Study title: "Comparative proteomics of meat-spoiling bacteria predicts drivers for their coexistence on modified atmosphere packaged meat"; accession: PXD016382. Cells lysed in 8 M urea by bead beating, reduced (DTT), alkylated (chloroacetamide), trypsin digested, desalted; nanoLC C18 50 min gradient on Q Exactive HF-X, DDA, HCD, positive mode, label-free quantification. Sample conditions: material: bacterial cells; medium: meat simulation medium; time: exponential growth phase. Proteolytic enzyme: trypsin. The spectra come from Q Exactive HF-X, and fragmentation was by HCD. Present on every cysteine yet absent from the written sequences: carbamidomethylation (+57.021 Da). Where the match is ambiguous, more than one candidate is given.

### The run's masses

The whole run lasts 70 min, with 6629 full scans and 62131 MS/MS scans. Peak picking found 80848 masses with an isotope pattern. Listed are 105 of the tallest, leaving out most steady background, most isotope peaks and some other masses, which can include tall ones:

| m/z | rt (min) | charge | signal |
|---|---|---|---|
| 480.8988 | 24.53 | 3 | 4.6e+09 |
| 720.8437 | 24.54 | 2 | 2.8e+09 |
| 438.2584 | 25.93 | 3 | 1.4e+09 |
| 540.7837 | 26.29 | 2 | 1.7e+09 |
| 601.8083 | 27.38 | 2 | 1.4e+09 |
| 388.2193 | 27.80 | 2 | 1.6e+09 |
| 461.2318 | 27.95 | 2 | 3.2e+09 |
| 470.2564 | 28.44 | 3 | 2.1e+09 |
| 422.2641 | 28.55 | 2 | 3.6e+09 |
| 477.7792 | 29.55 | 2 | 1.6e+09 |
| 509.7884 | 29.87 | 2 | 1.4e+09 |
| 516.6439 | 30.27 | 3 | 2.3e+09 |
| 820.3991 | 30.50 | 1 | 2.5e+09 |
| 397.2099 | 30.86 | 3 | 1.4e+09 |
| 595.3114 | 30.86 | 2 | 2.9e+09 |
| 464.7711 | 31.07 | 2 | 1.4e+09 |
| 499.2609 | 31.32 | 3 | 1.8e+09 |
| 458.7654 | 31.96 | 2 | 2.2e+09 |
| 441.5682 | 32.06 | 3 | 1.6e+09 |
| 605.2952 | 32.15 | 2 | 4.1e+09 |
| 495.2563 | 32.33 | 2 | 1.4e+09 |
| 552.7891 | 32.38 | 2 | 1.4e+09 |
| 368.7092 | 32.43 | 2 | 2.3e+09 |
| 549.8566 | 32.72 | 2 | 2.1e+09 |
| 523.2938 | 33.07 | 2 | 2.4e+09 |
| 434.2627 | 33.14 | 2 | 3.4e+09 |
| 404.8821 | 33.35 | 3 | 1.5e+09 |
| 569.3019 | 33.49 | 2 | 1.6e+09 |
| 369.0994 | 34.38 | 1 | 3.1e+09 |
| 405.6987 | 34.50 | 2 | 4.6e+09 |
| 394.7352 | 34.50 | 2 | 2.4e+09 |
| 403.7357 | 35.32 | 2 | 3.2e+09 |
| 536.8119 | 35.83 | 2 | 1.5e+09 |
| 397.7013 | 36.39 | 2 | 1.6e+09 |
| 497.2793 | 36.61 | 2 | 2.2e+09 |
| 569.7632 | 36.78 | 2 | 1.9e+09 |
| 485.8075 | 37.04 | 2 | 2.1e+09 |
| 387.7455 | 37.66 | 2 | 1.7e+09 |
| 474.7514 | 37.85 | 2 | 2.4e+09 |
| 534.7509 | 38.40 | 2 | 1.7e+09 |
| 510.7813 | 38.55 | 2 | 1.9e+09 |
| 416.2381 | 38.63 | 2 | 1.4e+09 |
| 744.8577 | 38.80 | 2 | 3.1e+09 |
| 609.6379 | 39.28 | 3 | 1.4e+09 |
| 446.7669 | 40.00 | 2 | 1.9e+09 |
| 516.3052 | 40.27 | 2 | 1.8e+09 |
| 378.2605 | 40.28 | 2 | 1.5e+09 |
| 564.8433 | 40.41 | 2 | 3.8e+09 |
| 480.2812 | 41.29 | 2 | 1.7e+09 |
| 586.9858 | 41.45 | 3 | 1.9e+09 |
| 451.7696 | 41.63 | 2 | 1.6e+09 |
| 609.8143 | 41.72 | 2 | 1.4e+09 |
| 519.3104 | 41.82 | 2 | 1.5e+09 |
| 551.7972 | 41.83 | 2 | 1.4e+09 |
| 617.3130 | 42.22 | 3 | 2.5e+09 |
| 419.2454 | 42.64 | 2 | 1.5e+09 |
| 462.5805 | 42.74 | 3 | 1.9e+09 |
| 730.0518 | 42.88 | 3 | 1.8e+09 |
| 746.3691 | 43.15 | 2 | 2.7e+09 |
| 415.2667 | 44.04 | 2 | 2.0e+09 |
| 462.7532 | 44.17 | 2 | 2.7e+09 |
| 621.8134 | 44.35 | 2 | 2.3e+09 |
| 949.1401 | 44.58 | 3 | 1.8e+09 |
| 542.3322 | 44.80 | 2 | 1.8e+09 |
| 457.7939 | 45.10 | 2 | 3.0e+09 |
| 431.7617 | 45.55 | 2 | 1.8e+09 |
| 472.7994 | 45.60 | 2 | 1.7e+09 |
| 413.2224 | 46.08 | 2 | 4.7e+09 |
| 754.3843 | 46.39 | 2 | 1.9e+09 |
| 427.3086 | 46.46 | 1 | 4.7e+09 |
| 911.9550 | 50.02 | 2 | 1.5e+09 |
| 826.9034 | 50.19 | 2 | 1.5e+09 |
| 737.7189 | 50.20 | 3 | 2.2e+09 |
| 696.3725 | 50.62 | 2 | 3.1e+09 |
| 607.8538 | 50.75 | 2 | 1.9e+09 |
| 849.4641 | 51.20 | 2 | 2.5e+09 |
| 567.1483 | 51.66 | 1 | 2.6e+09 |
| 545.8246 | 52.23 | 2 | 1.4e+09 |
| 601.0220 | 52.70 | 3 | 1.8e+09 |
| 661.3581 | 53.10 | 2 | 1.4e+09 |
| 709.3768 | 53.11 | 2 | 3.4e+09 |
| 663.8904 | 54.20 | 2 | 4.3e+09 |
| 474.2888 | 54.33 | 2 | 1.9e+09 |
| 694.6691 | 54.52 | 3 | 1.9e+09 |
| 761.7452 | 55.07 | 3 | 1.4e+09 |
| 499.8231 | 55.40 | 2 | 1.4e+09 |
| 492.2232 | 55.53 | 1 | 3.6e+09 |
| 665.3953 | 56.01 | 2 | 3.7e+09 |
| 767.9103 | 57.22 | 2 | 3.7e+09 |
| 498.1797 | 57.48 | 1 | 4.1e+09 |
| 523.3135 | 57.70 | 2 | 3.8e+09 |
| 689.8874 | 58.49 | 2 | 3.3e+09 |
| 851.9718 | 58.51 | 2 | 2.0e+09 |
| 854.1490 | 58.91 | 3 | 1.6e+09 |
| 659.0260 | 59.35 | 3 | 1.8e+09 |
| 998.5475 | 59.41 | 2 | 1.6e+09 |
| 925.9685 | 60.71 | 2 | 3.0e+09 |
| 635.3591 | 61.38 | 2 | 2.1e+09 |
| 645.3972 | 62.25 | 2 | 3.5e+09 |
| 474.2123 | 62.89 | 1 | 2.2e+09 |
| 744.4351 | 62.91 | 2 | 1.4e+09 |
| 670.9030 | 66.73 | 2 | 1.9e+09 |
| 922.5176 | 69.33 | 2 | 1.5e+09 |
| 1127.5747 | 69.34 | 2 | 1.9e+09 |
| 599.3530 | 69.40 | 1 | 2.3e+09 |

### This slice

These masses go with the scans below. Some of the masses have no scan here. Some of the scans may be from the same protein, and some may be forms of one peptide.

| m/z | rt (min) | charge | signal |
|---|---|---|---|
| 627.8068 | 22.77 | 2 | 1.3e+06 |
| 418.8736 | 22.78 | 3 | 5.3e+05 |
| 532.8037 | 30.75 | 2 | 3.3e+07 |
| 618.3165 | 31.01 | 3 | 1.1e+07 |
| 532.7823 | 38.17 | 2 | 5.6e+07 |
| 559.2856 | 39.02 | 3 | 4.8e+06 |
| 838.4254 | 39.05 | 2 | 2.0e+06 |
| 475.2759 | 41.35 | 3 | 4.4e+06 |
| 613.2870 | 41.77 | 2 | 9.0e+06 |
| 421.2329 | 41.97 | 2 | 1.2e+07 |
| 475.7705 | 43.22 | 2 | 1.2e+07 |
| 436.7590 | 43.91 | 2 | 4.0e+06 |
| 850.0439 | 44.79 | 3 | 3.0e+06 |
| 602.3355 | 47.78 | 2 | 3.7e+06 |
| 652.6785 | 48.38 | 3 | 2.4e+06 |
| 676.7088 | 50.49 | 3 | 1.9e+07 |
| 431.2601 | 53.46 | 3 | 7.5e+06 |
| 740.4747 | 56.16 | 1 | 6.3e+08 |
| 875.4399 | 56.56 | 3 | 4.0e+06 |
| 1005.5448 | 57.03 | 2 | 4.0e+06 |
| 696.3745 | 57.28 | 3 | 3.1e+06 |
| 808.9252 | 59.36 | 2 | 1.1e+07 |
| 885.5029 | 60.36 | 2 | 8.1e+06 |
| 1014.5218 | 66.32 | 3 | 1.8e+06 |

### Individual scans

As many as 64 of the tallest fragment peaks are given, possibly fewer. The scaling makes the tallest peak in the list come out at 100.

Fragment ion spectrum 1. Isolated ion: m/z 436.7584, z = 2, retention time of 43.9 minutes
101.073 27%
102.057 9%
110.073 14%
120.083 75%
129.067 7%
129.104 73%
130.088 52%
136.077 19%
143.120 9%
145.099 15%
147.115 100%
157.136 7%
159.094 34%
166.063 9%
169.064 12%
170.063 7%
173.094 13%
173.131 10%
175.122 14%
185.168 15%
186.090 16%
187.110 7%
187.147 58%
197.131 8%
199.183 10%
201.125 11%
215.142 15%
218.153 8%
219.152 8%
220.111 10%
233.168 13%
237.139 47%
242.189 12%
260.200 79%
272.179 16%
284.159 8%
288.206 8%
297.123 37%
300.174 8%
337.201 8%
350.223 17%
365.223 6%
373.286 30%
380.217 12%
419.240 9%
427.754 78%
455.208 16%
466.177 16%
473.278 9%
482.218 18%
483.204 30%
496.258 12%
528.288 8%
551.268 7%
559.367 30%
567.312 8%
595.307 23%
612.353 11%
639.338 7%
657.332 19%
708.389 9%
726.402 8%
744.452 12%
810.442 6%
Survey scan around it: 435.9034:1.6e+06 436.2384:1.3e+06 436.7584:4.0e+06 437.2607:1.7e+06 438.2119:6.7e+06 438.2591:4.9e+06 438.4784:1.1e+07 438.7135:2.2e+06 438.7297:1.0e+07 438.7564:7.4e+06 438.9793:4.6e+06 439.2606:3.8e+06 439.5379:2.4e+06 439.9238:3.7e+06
Candidate: QGQWILK
Confidence: secure
Protein: ABC transporter ATP-binding protein (RAK27_10870, A0AAW9K096)
Fragment matches:
ion	m/z
y1	147.115
y2	260.200
y3	373.286
y4	559.367
y6	744.452
b2	186.090
b6	726.402
y1-18	129.104
y1-17	130.088
y2-18	242.189
b2-17	169.064
b3-17	297.123
b4-18	482.218
b4-17	483.204
b5-18	595.307
b6-18	708.389
a1	101.073
precursor-18^2	427.754
WI-28 internal	272.179
WI internal	300.174
imm(W)	159.094

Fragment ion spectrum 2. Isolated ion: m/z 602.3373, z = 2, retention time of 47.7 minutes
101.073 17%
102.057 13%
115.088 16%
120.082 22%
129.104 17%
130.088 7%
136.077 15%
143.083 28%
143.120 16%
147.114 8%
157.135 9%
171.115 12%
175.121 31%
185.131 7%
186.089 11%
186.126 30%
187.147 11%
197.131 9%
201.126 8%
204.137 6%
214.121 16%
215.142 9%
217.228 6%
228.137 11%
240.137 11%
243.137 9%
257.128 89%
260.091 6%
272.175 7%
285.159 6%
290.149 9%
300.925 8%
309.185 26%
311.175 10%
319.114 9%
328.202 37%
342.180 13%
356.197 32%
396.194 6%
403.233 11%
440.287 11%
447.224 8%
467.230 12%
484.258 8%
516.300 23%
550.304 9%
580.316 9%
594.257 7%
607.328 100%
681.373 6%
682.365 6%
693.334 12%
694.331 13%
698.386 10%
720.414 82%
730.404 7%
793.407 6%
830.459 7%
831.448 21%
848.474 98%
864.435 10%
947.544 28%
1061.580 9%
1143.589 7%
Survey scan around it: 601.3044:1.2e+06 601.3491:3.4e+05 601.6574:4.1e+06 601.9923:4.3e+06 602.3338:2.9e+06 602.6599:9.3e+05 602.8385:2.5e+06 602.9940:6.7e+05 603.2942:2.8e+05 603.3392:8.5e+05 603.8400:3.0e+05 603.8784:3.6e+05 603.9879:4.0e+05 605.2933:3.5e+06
Candidate: AANVQIGFIDR
Confidence: secure
Protein: BMC domain-containing protein (RAK27_04035, A0AAW9JMK6)
Fragment matches:
ion	m/z
y1	175.121
y2	290.149
y3	403.233
y4	550.304
y5	607.328
y6	720.414
y7	848.474
y8	947.544
y9	1061.580
b2	143.083
b3	257.128
b4	356.197
b5	484.258
y7-18	830.459
y7-17	831.448
b5-17	467.230
b6-17	580.316
a2	115.088
a4	328.202
IG-28 internal	143.120
IG internal	171.115
AN internal	186.089
NV-28 internal	186.126
NV internal	214.121
VQ internal	228.137
ANV internal	285.159
NVQ internal	342.180
imm(Q)	101.073
imm(F)	120.082

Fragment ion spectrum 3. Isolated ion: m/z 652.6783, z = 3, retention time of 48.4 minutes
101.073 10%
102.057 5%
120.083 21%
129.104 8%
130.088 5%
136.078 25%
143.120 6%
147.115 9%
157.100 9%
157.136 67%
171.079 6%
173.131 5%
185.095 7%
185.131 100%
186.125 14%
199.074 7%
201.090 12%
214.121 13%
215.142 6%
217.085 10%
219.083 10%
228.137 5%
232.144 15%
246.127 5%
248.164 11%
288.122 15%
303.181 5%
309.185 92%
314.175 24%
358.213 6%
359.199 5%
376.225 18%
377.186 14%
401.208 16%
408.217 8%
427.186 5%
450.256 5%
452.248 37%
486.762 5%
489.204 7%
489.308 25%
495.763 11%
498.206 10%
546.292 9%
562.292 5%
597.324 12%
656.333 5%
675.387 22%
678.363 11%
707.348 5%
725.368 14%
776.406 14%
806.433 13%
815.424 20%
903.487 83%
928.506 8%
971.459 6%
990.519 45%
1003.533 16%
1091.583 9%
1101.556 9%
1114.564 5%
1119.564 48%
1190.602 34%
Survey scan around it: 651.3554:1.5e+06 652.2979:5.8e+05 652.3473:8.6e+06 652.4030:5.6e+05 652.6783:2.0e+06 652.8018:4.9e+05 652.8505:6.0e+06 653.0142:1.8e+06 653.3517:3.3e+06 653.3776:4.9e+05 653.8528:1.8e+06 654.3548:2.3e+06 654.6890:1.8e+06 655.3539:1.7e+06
Candidate: SPYTLYVQGGLTYEHVK via the M+1 peak
Confidence: probable
Protein: Methionine gamma-lyase family protein (RAK27_06220, A0AAW9K4E8)
Fragment matches:
ion	m/z
y1	147.115
y6	776.406
y9	1003.533
b2	185.095
b5	562.292
b6	725.368
y1-18	129.104
y1-17	130.088
y8-18	928.506
y10-17	1114.564
b6-18	707.348
a2	157.100
imm(Q)	101.073
imm(E)	102.057
imm(Y)	136.078

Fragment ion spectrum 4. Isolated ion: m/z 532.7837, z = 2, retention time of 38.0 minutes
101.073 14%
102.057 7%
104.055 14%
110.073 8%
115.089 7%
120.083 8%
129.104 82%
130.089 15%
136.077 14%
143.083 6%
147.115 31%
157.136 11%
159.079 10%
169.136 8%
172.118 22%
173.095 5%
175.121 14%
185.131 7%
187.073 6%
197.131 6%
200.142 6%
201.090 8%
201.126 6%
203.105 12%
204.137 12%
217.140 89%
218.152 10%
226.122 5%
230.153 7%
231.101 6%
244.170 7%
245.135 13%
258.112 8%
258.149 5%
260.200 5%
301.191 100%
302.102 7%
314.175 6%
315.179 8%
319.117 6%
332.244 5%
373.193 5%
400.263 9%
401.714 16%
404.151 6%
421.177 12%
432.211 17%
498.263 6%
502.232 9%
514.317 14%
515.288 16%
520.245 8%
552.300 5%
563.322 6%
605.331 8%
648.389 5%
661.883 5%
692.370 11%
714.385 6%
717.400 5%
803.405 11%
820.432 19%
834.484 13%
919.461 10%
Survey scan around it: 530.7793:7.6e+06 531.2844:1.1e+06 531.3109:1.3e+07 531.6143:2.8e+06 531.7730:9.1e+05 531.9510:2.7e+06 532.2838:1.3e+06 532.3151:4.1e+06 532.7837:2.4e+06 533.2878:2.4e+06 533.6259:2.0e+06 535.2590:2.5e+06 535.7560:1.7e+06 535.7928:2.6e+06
Candidate: MIQEYVPGK
Confidence: secure
Protein: BMC domain-containing protein (RAK27_04035, A0AAW9JMK6)
Fragment matches:
ion	m/z
y1	147.115
y2	204.137
y3	301.191
y4	400.263
y5	563.322
y6	692.370
y7	820.432
b2	245.135
b3	373.193
y1-18	129.104
y1-17	130.089
y7-17	803.405
y7-18^2	401.714
a2	217.140
VP-28 internal	169.136
VP internal	197.131
QE internal	258.112
QEY internal	421.177
QEYV internal	520.245
imm(Q)	101.073
imm(E)	102.057
imm(M)	104.055
imm(Y)	136.077

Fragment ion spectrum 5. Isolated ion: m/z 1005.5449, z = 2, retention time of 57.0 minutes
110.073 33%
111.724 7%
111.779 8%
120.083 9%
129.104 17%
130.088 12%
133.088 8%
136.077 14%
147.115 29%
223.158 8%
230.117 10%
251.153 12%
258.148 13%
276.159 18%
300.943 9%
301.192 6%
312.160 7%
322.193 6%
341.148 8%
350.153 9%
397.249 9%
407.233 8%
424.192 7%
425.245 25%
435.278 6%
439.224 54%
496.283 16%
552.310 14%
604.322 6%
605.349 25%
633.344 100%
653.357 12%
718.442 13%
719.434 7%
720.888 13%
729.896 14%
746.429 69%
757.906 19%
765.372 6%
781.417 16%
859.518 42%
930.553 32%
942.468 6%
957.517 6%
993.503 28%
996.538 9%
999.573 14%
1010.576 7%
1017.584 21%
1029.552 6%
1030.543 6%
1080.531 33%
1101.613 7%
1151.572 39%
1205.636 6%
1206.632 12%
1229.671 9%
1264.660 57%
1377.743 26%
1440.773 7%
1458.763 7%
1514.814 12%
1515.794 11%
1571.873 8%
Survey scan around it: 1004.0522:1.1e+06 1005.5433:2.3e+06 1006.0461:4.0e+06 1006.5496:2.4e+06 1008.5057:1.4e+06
Candidate: [-17.0265]-QVTLAHIIASPDQTIYEK
Confidence: secure
Protein: BMC domain-containing protein (RAK27_04035, A0AAW9JMK6)
Fragment matches:
ion	m/z
y1	147.115
y2	276.159
y3	439.224
y4	552.310
y5	653.357
y6	781.417
y8	993.503
y9	1080.531
y10	1151.572
y11	1264.660
y12	1377.743
y13	1514.814
y13^2	757.906
b3	312.160
b4	425.245
b5	496.283
b6	633.344
b7	746.429
b8	859.518
b9	930.553
b10	1017.584
b12	1229.671
b14^2	729.896
b15	1571.873
y1-18	129.104
y1-17	130.088
y2-18	258.148
b4-18	407.233
b10-18	999.573
b14-18	1440.773
b14-18^2	720.888
a4	397.249
a6	605.349
precursor-18^2	996.538
HI-28 internal	223.158
QT internal	230.117
HI internal	251.153
LAH internal	322.193
PDQ internal	341.148
LAHI internal	435.278
imm(H)	110.073
imm(Y)	136.077

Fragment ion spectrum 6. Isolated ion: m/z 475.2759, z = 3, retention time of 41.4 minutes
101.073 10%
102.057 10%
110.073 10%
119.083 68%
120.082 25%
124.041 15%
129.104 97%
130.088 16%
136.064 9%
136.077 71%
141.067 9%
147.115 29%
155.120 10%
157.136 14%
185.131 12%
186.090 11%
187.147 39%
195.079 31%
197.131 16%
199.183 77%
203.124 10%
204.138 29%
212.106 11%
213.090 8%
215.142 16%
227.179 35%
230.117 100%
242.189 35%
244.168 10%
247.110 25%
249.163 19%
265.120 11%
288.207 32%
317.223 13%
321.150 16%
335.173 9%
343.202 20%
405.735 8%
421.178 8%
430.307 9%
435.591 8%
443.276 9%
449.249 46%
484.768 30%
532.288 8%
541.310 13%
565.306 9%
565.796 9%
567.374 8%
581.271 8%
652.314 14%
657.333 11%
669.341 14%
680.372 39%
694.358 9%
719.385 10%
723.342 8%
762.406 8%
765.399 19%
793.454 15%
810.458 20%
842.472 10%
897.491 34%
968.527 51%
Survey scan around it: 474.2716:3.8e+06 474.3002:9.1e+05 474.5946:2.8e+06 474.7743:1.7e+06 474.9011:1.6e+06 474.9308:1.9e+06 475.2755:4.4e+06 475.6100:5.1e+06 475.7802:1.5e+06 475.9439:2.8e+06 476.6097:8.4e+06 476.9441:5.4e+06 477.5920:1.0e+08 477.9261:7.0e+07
Candidate: TQLIASGGEHLIGK
Confidence: secure
Protein: ABC transporter ATP-binding protein (RAK27_10870, A0AAW9K096)
Fragment matches:
ion	m/z
y1	147.115
y2	204.138
y3	317.223
y4	430.307
y5	567.374
y8	810.458
y8^2	405.735
y9	897.491
y9^2	449.249
y10	968.527
y10^2	484.768
y11^2	541.310
b2	230.117
b3	343.202
y1-18	129.104
y1-17	130.088
b2-18	212.106
b2-17	213.090
imm(Q)	101.073
imm(E)	102.057
imm(H)	110.073

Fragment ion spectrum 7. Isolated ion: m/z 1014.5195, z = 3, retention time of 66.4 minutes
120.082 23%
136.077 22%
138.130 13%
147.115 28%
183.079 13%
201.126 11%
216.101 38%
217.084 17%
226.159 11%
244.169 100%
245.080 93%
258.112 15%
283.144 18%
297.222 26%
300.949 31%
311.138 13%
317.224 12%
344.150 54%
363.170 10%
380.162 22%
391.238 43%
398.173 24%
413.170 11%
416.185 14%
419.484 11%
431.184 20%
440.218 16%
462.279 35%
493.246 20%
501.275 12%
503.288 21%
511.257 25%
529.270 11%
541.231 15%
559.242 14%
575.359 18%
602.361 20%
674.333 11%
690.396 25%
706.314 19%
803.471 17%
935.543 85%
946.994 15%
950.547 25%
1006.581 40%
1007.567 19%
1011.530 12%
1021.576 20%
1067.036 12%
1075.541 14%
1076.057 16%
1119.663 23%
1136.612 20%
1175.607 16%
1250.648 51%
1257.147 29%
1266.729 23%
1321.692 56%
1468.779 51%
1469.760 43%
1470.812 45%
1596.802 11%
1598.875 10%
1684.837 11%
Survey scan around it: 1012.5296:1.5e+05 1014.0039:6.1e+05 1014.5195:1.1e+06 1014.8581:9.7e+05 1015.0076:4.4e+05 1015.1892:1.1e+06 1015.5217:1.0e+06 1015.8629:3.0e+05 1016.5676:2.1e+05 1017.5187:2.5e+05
Candidate: EAGASLYSLQEMYQGFFLAPHVVGEAVK
Confidence: secure
Protein: Methionine gamma-lyase family protein (RAK27_06220, A0AAW9K4E8)
Fragment matches:
ion	m/z
y1	147.115
y3	317.224
y5	503.288
y6	602.361
y9	935.543
y10	1006.581
y11	1119.663
y12	1266.729
y14	1470.812
y15	1598.875
y17^2	946.994
y18^2	1011.530
y19^2	1075.541
y21^2	1175.607
y22^2	1257.147
b3	258.112
b5	416.185
b6	529.270
y19-17^2	1067.036
b2-18	183.079
b4-18	311.138
b5-18	398.173
b6-18	511.257
b7-18	674.333
a6	501.275
GAS internal	216.101
imm(F)	120.082
imm(Y)	136.077
Probable second peptide in the scan: DEVSQFANDAFLDIAFPK (2+, m/z 1014.01): y2 244.169, b2 245.080, b3 344.150, y3 391.238, b4 431.184, y4 462.279, b5 559.242, y5 575.359, y6 690.396, b6 706.314, y8 950.547, y10 1136.612, y12 1321.692

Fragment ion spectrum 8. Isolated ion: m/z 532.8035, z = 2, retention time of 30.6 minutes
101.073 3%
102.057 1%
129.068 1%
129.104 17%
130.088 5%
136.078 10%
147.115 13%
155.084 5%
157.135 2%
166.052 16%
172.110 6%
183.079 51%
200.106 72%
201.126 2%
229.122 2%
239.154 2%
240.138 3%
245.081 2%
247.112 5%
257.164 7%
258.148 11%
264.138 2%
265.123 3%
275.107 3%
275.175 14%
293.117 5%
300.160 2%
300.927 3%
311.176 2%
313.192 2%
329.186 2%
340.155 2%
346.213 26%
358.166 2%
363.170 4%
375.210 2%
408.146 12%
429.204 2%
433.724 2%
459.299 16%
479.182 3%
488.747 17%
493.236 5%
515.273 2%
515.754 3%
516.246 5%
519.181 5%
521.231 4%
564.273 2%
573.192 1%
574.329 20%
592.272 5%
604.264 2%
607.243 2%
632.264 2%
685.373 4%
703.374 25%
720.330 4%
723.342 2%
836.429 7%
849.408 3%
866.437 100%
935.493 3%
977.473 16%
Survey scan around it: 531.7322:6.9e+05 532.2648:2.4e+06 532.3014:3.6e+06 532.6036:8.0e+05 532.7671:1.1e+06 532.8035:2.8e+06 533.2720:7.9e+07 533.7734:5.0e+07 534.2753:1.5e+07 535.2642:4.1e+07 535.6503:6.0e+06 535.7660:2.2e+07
Candidate: unidentified

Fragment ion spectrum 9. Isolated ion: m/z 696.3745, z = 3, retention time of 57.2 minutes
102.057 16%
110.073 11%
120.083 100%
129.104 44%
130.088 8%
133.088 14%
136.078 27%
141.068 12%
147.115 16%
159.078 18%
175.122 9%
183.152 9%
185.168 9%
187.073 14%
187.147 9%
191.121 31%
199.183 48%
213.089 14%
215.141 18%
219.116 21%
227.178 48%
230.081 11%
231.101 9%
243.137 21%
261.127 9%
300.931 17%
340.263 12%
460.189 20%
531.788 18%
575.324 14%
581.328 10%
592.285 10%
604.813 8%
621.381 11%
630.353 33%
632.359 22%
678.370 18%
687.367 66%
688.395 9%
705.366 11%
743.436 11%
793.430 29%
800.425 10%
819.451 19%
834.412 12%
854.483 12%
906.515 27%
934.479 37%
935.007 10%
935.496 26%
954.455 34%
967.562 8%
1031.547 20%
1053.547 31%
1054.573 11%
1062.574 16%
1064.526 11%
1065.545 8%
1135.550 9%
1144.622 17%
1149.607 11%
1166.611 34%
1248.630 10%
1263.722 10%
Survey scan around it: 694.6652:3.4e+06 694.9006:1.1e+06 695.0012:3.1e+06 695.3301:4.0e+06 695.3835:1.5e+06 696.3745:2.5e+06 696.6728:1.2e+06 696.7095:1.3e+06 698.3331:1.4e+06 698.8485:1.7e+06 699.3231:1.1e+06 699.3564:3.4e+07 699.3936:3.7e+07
Candidate: FATIGLHVLATEELMNEAK
Confidence: probable
Protein: ABC transporter ATP-binding protein (RAK27_10870, A0AAW9K096)
Fragment matches:
ion	m/z
y1	147.115
y5	592.285
y6	705.366
y7	834.412
y10	1135.550
y11	1248.630
y17^2	935.007
b2	219.116
b17^2	935.496
y1-18	129.104
y1-17	130.088
a2	191.121
imm(E)	102.057
imm(H)	110.073
imm(F)	120.083

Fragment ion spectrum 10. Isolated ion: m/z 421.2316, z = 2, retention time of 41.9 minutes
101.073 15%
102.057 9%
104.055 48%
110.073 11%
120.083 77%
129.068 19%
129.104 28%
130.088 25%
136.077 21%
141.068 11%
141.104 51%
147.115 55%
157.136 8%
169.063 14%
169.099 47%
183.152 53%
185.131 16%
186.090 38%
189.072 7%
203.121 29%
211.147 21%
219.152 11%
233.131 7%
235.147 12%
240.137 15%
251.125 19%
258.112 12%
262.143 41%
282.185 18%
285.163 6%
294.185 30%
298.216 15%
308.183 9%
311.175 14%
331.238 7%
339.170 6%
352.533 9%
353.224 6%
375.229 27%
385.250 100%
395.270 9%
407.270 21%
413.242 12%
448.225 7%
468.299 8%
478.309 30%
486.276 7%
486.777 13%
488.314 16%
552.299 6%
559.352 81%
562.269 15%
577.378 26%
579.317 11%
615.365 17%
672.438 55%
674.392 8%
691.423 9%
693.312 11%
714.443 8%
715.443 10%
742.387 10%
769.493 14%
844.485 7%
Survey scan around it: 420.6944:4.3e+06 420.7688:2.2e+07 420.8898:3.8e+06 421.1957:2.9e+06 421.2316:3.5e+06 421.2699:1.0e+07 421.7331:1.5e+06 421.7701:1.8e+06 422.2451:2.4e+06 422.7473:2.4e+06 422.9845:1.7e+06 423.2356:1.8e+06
Candidate: VYADVFK
Confidence: uncertain
Protein: Methionine gamma-lyase family protein (RAK27_06220, A0AAW9K4E8), if the peptide is right
Fragment matches:
ion	m/z
y1	147.115
y2	294.185
y5	579.317
y6	742.387
y1-17	130.088
a2	235.147
imm(F)	120.083
imm(Y)	136.077

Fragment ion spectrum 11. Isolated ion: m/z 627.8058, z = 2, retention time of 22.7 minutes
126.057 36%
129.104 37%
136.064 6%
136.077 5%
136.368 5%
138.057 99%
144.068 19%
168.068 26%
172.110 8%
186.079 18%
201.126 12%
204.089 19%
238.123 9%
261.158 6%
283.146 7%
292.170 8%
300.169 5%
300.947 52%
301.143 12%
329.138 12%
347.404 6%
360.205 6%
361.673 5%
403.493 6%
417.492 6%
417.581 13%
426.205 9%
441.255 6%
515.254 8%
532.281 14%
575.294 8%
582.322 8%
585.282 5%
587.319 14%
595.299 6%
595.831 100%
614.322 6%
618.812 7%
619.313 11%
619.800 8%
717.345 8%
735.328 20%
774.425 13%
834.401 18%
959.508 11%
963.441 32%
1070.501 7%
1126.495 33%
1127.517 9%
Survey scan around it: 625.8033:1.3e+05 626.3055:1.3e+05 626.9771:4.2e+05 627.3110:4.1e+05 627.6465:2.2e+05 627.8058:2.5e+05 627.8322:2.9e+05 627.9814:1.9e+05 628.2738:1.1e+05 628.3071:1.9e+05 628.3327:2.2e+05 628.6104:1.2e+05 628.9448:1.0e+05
Candidate: KYEVCSQGQR
Confidence: secure
Protein: ABC transporter ATP-binding protein (RAK27_10870, A0AAW9K096)
Fragment matches:
ion	m/z
y3	360.205
y5	575.294
y6	735.328
y7	834.401
y8	963.441
y9	1126.495
b2	292.170
imm(Y)	136.077

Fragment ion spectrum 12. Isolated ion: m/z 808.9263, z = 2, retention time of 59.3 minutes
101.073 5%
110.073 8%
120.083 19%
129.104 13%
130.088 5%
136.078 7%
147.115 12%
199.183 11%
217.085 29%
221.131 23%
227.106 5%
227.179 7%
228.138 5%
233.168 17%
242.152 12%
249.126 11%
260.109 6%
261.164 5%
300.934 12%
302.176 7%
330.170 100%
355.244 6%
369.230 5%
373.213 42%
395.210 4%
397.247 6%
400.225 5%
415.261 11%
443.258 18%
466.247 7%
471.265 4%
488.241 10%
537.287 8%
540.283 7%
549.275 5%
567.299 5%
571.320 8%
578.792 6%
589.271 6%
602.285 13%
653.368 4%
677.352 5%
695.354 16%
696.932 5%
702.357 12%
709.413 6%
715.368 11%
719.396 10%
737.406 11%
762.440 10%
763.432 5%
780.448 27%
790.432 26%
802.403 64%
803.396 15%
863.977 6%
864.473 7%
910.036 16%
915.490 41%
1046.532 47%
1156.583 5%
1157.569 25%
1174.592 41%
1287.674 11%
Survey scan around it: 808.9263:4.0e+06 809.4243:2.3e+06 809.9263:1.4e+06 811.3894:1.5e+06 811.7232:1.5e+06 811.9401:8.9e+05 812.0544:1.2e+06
Candidate: TDLIQMISLNDPEK
Confidence: secure
Protein: Methionine gamma-lyase family protein (RAK27_06220, A0AAW9K4E8)
Fragment matches:
ion	m/z
y1	147.115
y3	373.213
y4	488.241
y5	602.285
y6	715.368
y7	802.403
y8	915.490
y9	1046.532
y10	1174.592
y11	1287.674
b2	217.085
b3	330.170
b4	443.258
b5	571.320
b6	702.357
y1-18	129.104
y1-17	130.088
y10-18	1156.583
y10-17	1157.569
y10-18^2	578.792
a3	302.176
a4	415.261
LI-28 internal	199.183
PE internal	227.106
LI internal	227.179
LN internal	228.138
IQ internal	242.152
QM internal	260.109
imm(Q)	101.073

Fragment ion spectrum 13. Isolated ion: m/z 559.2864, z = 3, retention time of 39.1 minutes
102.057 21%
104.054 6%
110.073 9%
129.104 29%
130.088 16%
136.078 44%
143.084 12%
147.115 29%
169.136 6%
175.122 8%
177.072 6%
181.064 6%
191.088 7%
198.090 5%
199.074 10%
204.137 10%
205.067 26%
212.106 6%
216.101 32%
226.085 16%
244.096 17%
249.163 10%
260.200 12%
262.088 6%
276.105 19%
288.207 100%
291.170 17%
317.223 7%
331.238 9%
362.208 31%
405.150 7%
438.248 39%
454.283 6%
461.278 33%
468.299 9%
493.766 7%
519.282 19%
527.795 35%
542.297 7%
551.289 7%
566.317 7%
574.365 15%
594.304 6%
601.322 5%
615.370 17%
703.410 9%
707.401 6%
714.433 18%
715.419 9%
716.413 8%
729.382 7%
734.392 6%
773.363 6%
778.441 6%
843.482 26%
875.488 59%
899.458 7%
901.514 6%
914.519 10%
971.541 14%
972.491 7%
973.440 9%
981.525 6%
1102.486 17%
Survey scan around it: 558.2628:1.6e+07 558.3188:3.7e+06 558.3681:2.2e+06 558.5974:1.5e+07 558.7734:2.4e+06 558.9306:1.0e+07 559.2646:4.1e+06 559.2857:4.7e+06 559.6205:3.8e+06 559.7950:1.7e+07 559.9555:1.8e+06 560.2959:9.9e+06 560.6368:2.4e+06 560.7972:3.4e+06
Candidate: LYEHETAEEIVASGK
Confidence: secure
Protein: ABC transporter ATP-binding protein (RAK27_10870, A0AAW9K096)
Fragment matches:
ion	m/z
y1	147.115
y2	204.137
y3	291.170
y4	362.208
y5	461.278
y6	574.365
y7	703.410
b8	973.440
b9	1102.486
y1-18	129.104
y1-17	130.088
y10-18^2	493.766
y14-17^2	773.363
a2	249.163
ASG-18 internal	198.090
ASG internal	216.101
imm(E)	102.057
imm(H)	110.073
imm(Y)	136.078
Probable second peptide in the scan: M[+15.9949]GAEVFHALK (2+, m/z 559.79): b2 205.067, y2 260.200, b3 276.105, y3 331.238, b4 405.150, y4 468.299, y5 615.370, y7 843.482, y8 914.519, y9 971.541

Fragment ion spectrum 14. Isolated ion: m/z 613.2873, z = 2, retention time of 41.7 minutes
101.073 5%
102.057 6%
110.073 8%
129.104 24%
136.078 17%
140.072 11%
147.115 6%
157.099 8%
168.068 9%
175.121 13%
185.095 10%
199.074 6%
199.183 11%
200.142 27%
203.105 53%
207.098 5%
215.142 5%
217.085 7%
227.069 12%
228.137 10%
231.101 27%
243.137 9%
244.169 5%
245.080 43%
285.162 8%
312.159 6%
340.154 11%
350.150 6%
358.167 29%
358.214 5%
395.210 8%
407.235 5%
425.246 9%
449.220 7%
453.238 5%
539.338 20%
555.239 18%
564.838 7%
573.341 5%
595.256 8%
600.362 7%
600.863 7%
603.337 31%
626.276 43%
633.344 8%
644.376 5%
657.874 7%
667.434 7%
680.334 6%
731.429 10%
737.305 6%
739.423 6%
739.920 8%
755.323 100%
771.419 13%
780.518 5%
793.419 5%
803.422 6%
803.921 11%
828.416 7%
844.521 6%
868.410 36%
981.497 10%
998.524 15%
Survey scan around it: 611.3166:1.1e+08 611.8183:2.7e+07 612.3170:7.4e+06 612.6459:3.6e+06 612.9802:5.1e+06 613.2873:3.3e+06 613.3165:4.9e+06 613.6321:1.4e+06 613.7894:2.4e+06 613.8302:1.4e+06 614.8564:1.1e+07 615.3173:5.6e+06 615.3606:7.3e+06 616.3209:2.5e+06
Candidate: EDLIEACGYR
Confidence: secure
Protein: Methionine gamma-lyase family protein (RAK27_06220, A0AAW9K4E8)
Fragment matches:
ion	m/z
y1	175.121
y3	395.210
y4	555.239
y5	626.276
y6	755.323
y7	868.410
y8	981.497
b2	245.080
b3	358.167
y6-18	737.305
b2-18	227.069
b3-18	340.154
b4-18	453.238
a1	102.057
a2	217.085
IE-28 internal	215.142
IE internal	243.137
imm(Y)	136.078

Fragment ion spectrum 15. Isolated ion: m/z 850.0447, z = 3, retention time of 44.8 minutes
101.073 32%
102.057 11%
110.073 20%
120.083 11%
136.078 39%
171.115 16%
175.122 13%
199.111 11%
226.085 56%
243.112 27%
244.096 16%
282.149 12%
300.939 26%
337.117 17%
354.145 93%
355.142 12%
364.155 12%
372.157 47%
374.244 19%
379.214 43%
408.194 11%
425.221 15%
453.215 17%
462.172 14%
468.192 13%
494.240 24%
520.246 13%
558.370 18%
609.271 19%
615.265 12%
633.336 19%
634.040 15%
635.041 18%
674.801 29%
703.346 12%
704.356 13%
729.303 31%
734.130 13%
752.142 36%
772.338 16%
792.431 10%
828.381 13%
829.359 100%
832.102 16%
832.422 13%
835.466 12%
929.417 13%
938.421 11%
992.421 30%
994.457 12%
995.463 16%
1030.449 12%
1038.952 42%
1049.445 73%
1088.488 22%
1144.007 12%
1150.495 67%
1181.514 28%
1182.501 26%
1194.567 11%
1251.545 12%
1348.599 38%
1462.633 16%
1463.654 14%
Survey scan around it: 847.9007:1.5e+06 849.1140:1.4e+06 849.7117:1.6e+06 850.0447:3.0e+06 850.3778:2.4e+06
Candidate: ENQVSDQHFNPTTGYGYDDFGR via the M+1 peak
Confidence: secure
Protein: Methionine gamma-lyase family protein (RAK27_06220, A0AAW9K4E8)
Fragment matches:
ion	m/z
y1	175.122
y3	379.214
y4	494.240
y5	609.271
y6	772.338
y7	829.359
y8	992.421
y9	1049.445
y10	1150.495
y11	1251.545
y12	1348.599
y12^2	674.801
y13	1462.633
y18^2	1038.952
y19^2	1088.488
b2	244.096
b3	372.157
y20-17^2	1144.007
b2-18	226.085
b3-18	354.145
b4-18	453.215
b10-18	1181.514
b10-17	1182.501
a1	102.057
PT-28 internal	171.115
PT internal	199.111
NQ internal	243.112
SDQH internal	468.192
PTTGY internal	520.246
imm(Q)	101.073
imm(H)	110.073
imm(F)	120.083
imm(Y)	136.078

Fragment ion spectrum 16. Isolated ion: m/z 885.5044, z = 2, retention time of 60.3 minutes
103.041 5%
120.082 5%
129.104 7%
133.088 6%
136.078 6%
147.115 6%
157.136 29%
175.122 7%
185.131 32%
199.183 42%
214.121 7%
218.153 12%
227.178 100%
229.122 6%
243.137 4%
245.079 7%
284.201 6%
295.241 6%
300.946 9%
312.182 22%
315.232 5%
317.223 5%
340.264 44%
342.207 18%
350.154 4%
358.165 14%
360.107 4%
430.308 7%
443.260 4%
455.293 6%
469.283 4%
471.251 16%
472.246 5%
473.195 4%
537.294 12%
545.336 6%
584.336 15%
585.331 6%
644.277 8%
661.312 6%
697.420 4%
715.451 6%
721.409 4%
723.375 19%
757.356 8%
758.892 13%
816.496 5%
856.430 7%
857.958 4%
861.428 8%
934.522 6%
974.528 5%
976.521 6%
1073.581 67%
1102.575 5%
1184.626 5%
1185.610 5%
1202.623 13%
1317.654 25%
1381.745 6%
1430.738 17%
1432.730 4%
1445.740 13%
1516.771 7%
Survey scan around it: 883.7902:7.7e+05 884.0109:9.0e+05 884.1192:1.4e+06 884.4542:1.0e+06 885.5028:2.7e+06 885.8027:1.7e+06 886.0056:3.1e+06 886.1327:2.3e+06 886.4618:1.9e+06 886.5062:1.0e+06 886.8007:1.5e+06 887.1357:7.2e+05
Candidate: LLILDEPCTGLDLVAK
Confidence: secure
Protein: ABC transporter ATP-binding protein (RAK27_10870, A0AAW9K096)
Fragment matches:
ion	m/z
y1	147.115
y2	218.153
y3	317.223
y4	430.308
y5	545.336
y7	715.451
y8	816.496
y9	976.521
y10	1073.581
y10^2	537.294
y11	1202.623
y12	1317.654
y13	1430.738
b2	227.178
b3	340.264
b6	697.420
y1-18	129.104
a2	199.183
LD internal	229.122
DE internal	245.079
ILD internal	342.207
LDE internal	358.165
LILD internal	455.293
ILDE internal	471.251
PCTGLD internal	644.277
Probable second peptide in the scan: AIVNADDEIVVAPVM[+15.9949]QLSLSFDHR (3+, m/z 885.80): y1 175.122, b2 185.131, b3 284.201, y2 312.182, b5 469.283, y5 661.312, y7 861.428, y9 1102.575, y12 1445.740, y13 1516.771

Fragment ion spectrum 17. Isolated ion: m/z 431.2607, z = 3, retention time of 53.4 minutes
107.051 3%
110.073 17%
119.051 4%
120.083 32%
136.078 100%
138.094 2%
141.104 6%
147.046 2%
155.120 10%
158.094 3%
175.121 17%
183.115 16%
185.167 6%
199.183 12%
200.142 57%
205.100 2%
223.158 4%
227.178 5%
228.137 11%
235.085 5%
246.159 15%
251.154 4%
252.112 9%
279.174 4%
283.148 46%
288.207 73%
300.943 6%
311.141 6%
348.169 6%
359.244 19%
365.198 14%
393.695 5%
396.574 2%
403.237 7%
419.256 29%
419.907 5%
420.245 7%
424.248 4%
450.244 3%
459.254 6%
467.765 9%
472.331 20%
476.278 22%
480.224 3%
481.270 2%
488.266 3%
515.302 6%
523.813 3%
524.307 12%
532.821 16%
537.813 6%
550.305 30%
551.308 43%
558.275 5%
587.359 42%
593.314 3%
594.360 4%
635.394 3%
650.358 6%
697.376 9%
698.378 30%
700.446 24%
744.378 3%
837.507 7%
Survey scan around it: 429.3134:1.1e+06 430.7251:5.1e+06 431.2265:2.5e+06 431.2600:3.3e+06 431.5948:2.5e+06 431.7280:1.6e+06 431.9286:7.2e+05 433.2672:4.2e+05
Candidate: NLLNHIDILAR
Confidence: secure
Protein: ABC transporter ATP-binding protein (RAK27_10870, A0AAW9K096)
Fragment matches:
ion	m/z
y1	175.121
y2	246.159
y3	359.244
y4	472.331
y5	587.359
y6	700.446
y7	837.507
y7^2	419.256
y8^2	476.278
y9^2	532.821
b2	228.137
b9^2	523.813
y1-17	158.094
y8-17^2	467.765
y9-17^2	524.307
b9-17^2	515.302
a2	200.142
LNH internal	365.198
NHID internal	480.224
imm(H)	110.073

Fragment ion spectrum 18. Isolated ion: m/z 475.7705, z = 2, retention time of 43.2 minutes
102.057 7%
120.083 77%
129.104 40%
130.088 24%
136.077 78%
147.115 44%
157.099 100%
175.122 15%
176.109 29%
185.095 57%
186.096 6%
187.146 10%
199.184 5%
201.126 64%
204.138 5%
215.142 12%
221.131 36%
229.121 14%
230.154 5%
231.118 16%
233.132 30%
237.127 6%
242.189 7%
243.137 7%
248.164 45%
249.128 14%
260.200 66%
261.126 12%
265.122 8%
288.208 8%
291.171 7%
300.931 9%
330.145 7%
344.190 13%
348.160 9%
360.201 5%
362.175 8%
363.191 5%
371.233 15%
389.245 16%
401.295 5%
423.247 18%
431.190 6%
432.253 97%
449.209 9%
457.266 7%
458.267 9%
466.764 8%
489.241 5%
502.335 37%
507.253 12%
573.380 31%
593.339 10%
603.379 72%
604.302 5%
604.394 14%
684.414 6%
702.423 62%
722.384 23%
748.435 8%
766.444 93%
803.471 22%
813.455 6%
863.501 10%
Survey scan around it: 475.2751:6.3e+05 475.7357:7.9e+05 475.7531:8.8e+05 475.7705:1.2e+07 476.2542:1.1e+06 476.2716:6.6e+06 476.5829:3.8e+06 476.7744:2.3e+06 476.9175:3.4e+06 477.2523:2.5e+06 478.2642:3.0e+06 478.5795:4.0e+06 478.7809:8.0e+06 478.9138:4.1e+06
Candidate: SPYTIELK
Confidence: secure
Protein: Methionine gamma-lyase family protein (RAK27_06220, A0AAW9K4E8)
Fragment matches:
ion	m/z
y1	147.115
y2	260.200
y3	389.245
y4	502.335
y5	603.379
y6	766.444
y7	863.501
y7^2	432.253
b2	185.095
b3	348.160
b4	449.209
y1-18	129.104
y1-17	130.088
y2-18	242.189
y3-18	371.233
y6-18	748.435
y7-18^2	423.247
a2	157.099
precursor-18^2	466.764
TI-28 internal	187.146
TI internal	215.142
PY-28 internal	233.132
YT-28 internal	237.127
IE internal	243.137
PY internal	261.126
YT internal	265.122
PYT internal	362.175
YTIE internal	507.253
PYTIE internal	604.302
imm(E)	102.057
imm(Y)	136.077
b2 13C	186.096

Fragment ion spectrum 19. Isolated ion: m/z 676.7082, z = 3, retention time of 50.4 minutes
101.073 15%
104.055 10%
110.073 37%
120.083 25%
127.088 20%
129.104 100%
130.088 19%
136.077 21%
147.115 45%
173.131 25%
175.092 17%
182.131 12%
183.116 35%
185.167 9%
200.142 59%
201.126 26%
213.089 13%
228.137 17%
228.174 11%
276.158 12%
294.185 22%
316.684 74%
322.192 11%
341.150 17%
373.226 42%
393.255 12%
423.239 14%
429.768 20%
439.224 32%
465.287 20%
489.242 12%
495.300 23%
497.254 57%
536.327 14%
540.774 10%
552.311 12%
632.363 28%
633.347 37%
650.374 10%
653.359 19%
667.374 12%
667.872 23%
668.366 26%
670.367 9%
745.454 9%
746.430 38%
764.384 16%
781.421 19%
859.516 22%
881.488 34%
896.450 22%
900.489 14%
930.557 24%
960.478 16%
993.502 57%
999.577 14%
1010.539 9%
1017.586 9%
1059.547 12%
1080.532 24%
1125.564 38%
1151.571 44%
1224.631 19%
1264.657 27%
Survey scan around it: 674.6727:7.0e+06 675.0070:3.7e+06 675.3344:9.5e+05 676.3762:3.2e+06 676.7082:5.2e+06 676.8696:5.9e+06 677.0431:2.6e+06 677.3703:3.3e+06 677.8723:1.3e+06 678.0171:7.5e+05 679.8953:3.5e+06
Candidate: QVTLAHIIASPDQTIYEK via the M+1 peak
Confidence: secure
Protein: BMC domain-containing protein (RAK27_04035, A0AAW9JMK6)
Fragment matches:
ion	m/z
y1	147.115
y2	276.158
y3	439.224
y4	552.311
y5	653.359
y6	781.421
y7	896.450
y8	993.502
y8^2	497.254
y9	1080.532
y9^2	540.774
y10	1151.571
y11	1264.657
y16^2	900.489
b2	228.137
b6	650.374
y1-18	129.104
y1-17	130.088
y6-17	764.384
b5-18	495.300
b6-18	632.363
b6-17	633.347
b6-18^2	316.684
b7-18	745.454
b7-17	746.430
b7-18^2	373.226
b8-17	859.516
b8-18^2	429.768
b9-17	930.557
b9-18^2	465.287
b10-17	1017.586
a1	101.073
a2	200.142
precursor-18^3	670.367
VT-28 internal	173.131
VT-18 internal	183.116
VT internal	201.126
PD internal	213.089
LAH internal	322.192
PDQ internal	341.150
TLAH internal	423.239
imm(H)	110.073
imm(Y)	136.077

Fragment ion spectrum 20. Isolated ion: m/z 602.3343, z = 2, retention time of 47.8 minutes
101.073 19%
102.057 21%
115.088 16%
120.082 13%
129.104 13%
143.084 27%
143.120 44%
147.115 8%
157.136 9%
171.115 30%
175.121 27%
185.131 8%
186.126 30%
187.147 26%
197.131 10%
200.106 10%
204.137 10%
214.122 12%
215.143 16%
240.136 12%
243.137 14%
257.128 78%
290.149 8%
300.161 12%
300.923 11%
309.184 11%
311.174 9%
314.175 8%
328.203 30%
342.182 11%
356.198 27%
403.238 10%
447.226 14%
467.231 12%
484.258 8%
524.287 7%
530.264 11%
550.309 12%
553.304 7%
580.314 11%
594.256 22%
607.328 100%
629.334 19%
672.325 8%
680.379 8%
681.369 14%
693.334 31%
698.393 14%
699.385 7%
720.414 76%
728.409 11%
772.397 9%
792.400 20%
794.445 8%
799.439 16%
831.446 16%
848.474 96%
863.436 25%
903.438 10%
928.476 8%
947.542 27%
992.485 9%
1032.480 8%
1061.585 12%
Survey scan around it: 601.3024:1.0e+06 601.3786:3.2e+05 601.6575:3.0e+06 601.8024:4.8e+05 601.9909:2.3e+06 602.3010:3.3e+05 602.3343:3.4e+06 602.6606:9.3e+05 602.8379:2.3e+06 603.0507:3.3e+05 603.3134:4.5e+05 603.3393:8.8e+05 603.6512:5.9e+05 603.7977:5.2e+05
The same precursor as scan 2 and at about the same time. The peaks in common include that scan's y2, y3, y4, y5, y6, y7, y8 and y9.
Candidate: AANVQIGFIDR
Confidence: secure
Protein: BMC domain-containing protein (RAK27_04035, A0AAW9JMK6)
Fragment matches:
ion	m/z
y1	175.121
y2	290.149
y3	403.238
y4	550.309
y5	607.328
y6	720.414
y7	848.474
y8	947.542
y9	1061.585
b2	143.084
b3	257.128
b4	356.198
b5	484.258
y7-17	831.446
b5-17	467.231
b6-17	580.314
a2	115.088
a4	328.203
IG-28 internal	143.120
IG internal	171.115
NV-28 internal	186.126
NV internal	214.122
NVQ internal	342.182
imm(Q)	101.073
imm(F)	120.082
Probable second peptide in the scan: QKEIAQLEAVVM[+15.9949]NEGK (3+, m/z 601.66): y1 147.115, y2 204.137, y4 447.226, y6 693.334, b6 698.393, y7 792.400, y8 863.436, y9 992.485

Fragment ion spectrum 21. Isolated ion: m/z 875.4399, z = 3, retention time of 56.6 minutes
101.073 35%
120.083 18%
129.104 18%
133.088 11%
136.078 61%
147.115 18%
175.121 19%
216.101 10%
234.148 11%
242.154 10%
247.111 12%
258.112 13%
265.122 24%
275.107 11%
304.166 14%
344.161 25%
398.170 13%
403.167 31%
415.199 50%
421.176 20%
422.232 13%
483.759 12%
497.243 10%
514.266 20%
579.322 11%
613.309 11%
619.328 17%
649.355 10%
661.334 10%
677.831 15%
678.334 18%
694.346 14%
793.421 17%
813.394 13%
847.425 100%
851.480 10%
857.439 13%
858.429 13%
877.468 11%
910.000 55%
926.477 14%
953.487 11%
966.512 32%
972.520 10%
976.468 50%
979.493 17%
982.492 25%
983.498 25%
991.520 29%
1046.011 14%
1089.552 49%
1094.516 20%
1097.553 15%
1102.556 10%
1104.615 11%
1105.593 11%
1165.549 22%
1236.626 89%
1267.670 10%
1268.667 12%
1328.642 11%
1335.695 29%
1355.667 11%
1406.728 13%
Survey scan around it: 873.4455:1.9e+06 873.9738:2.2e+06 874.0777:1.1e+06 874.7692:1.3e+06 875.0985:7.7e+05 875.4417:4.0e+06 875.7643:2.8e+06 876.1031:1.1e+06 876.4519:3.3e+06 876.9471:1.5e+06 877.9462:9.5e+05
Candidate: EYQIGYQHVDLLADGEVDFDAVK
Confidence: probable
Protein: Methionine gamma-lyase family protein (RAK27_06220, A0AAW9K4E8)
Fragment matches:
ion	m/z
y1	147.115
y5	579.322
y6	694.346
y7	793.421
y9	979.493
y10	1094.516
y11	1165.549
y19^2	1046.011
y20^2	1102.556
b3	421.176
y1-18	129.104
b2-18	275.107
b3-18	403.167
b11-18	1328.642
a2	265.122
imm(Q)	101.073
imm(F)	120.083
imm(Y)	136.078

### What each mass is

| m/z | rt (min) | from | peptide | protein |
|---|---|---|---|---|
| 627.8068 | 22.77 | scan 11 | KYEVCSQGQR | ABC transporter ATP-binding protein (A0AAW9K096) |
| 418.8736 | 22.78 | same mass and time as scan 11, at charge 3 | KYEVCSQGQR | ABC transporter ATP-binding protein (A0AAW9K096) |
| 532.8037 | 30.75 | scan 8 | unknown | - |
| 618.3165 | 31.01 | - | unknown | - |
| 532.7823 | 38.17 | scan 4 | MIQEYVPGK | BMC domain-containing protein (A0AAW9JMK6) |
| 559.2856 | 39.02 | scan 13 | LYEHETAEEIVASGK | ABC transporter ATP-binding protein (A0AAW9K096) |
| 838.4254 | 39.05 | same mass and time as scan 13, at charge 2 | LYEHETAEEIVASGK | ABC transporter ATP-binding protein (A0AAW9K096) |
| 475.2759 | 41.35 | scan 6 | TQLIASGGEHLIGK | ABC transporter ATP-binding protein (A0AAW9K096) |
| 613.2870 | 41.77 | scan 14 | EDLIEACGYR | Methionine gamma-lyase family protein (A0AAW9K4E8) |
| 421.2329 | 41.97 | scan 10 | VYADVFK (uncertain) | Methionine gamma-lyase family protein (A0AAW9K4E8), if the peptide is right |
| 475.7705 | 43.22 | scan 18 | SPYTIELK | Methionine gamma-lyase family protein (A0AAW9K4E8) |
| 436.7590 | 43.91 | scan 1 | QGQWILK | ABC transporter ATP-binding protein (A0AAW9K096) |
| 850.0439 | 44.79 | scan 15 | ENQVSDQHFNPTTGYGYDDFGR via the M+1 peak | Methionine gamma-lyase family protein (A0AAW9K4E8) |
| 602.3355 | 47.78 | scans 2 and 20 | AANVQIGFIDR | BMC domain-containing protein (A0AAW9JMK6) |
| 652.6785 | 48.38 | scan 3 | SPYTLYVQGGLTYEHVK via the M+1 peak | Methionine gamma-lyase family protein (A0AAW9K4E8) |
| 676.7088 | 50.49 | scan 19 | QVTLAHIIASPDQTIYEK via the M+1 peak | BMC domain-containing protein (A0AAW9JMK6) |
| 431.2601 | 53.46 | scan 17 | NLLNHIDILAR | ABC transporter ATP-binding protein (A0AAW9K096) |
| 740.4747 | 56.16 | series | likely a PEG-type polymer or detergent, in a series 44.026 Da apart in neutral mass | - |
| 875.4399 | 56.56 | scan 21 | EYQIGYQHVDLLADGEVDFDAVK | Methionine gamma-lyase family protein (A0AAW9K4E8) |
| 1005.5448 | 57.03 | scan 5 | [-17.0265]-QVTLAHIIASPDQTIYEK | BMC domain-containing protein (A0AAW9JMK6) |
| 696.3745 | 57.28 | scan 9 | FATIGLHVLATEELMNEAK | ABC transporter ATP-binding protein (A0AAW9K096) |
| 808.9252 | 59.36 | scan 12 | TDLIQMISLNDPEK | Methionine gamma-lyase family protein (A0AAW9K4E8) |
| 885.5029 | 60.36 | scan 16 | LLILDEPCTGLDLVAK | ABC transporter ATP-binding protein (A0AAW9K096) |
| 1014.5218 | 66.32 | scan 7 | EAGASLYSLQEMYQGFFLAPHVVGEAVK | Methionine gamma-lyase family protein (A0AAW9K4E8) |

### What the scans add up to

- Scans 1, 6, 9, 11, 13, 16 and 17: 7 peptides of ABC transporter ATP-binding protein (RAK27_10870, A0AAW9K096). These scans cover residues 12-18, 88-145, 160-175 and 177-187 of its 260 residues.
- Scans 2, 4, 5, 19 and 20: 3 peptides of BMC domain-containing protein (RAK27_04035, A0AAW9JMK6). These scans cover residues 7-33 and 65-75 of its 114 residues.
- Scans 3, 7, 12, 14, 15, 18 and 21: 7 peptides of Methionine gamma-lyase family protein (RAK27_06220, A0AAW9K4E8). These scans cover residues 5-12, 46-67, 137-159, 250-259, 268-295, 320-333 and 388-404 of its 416 residues. Scan 10 may belong here too.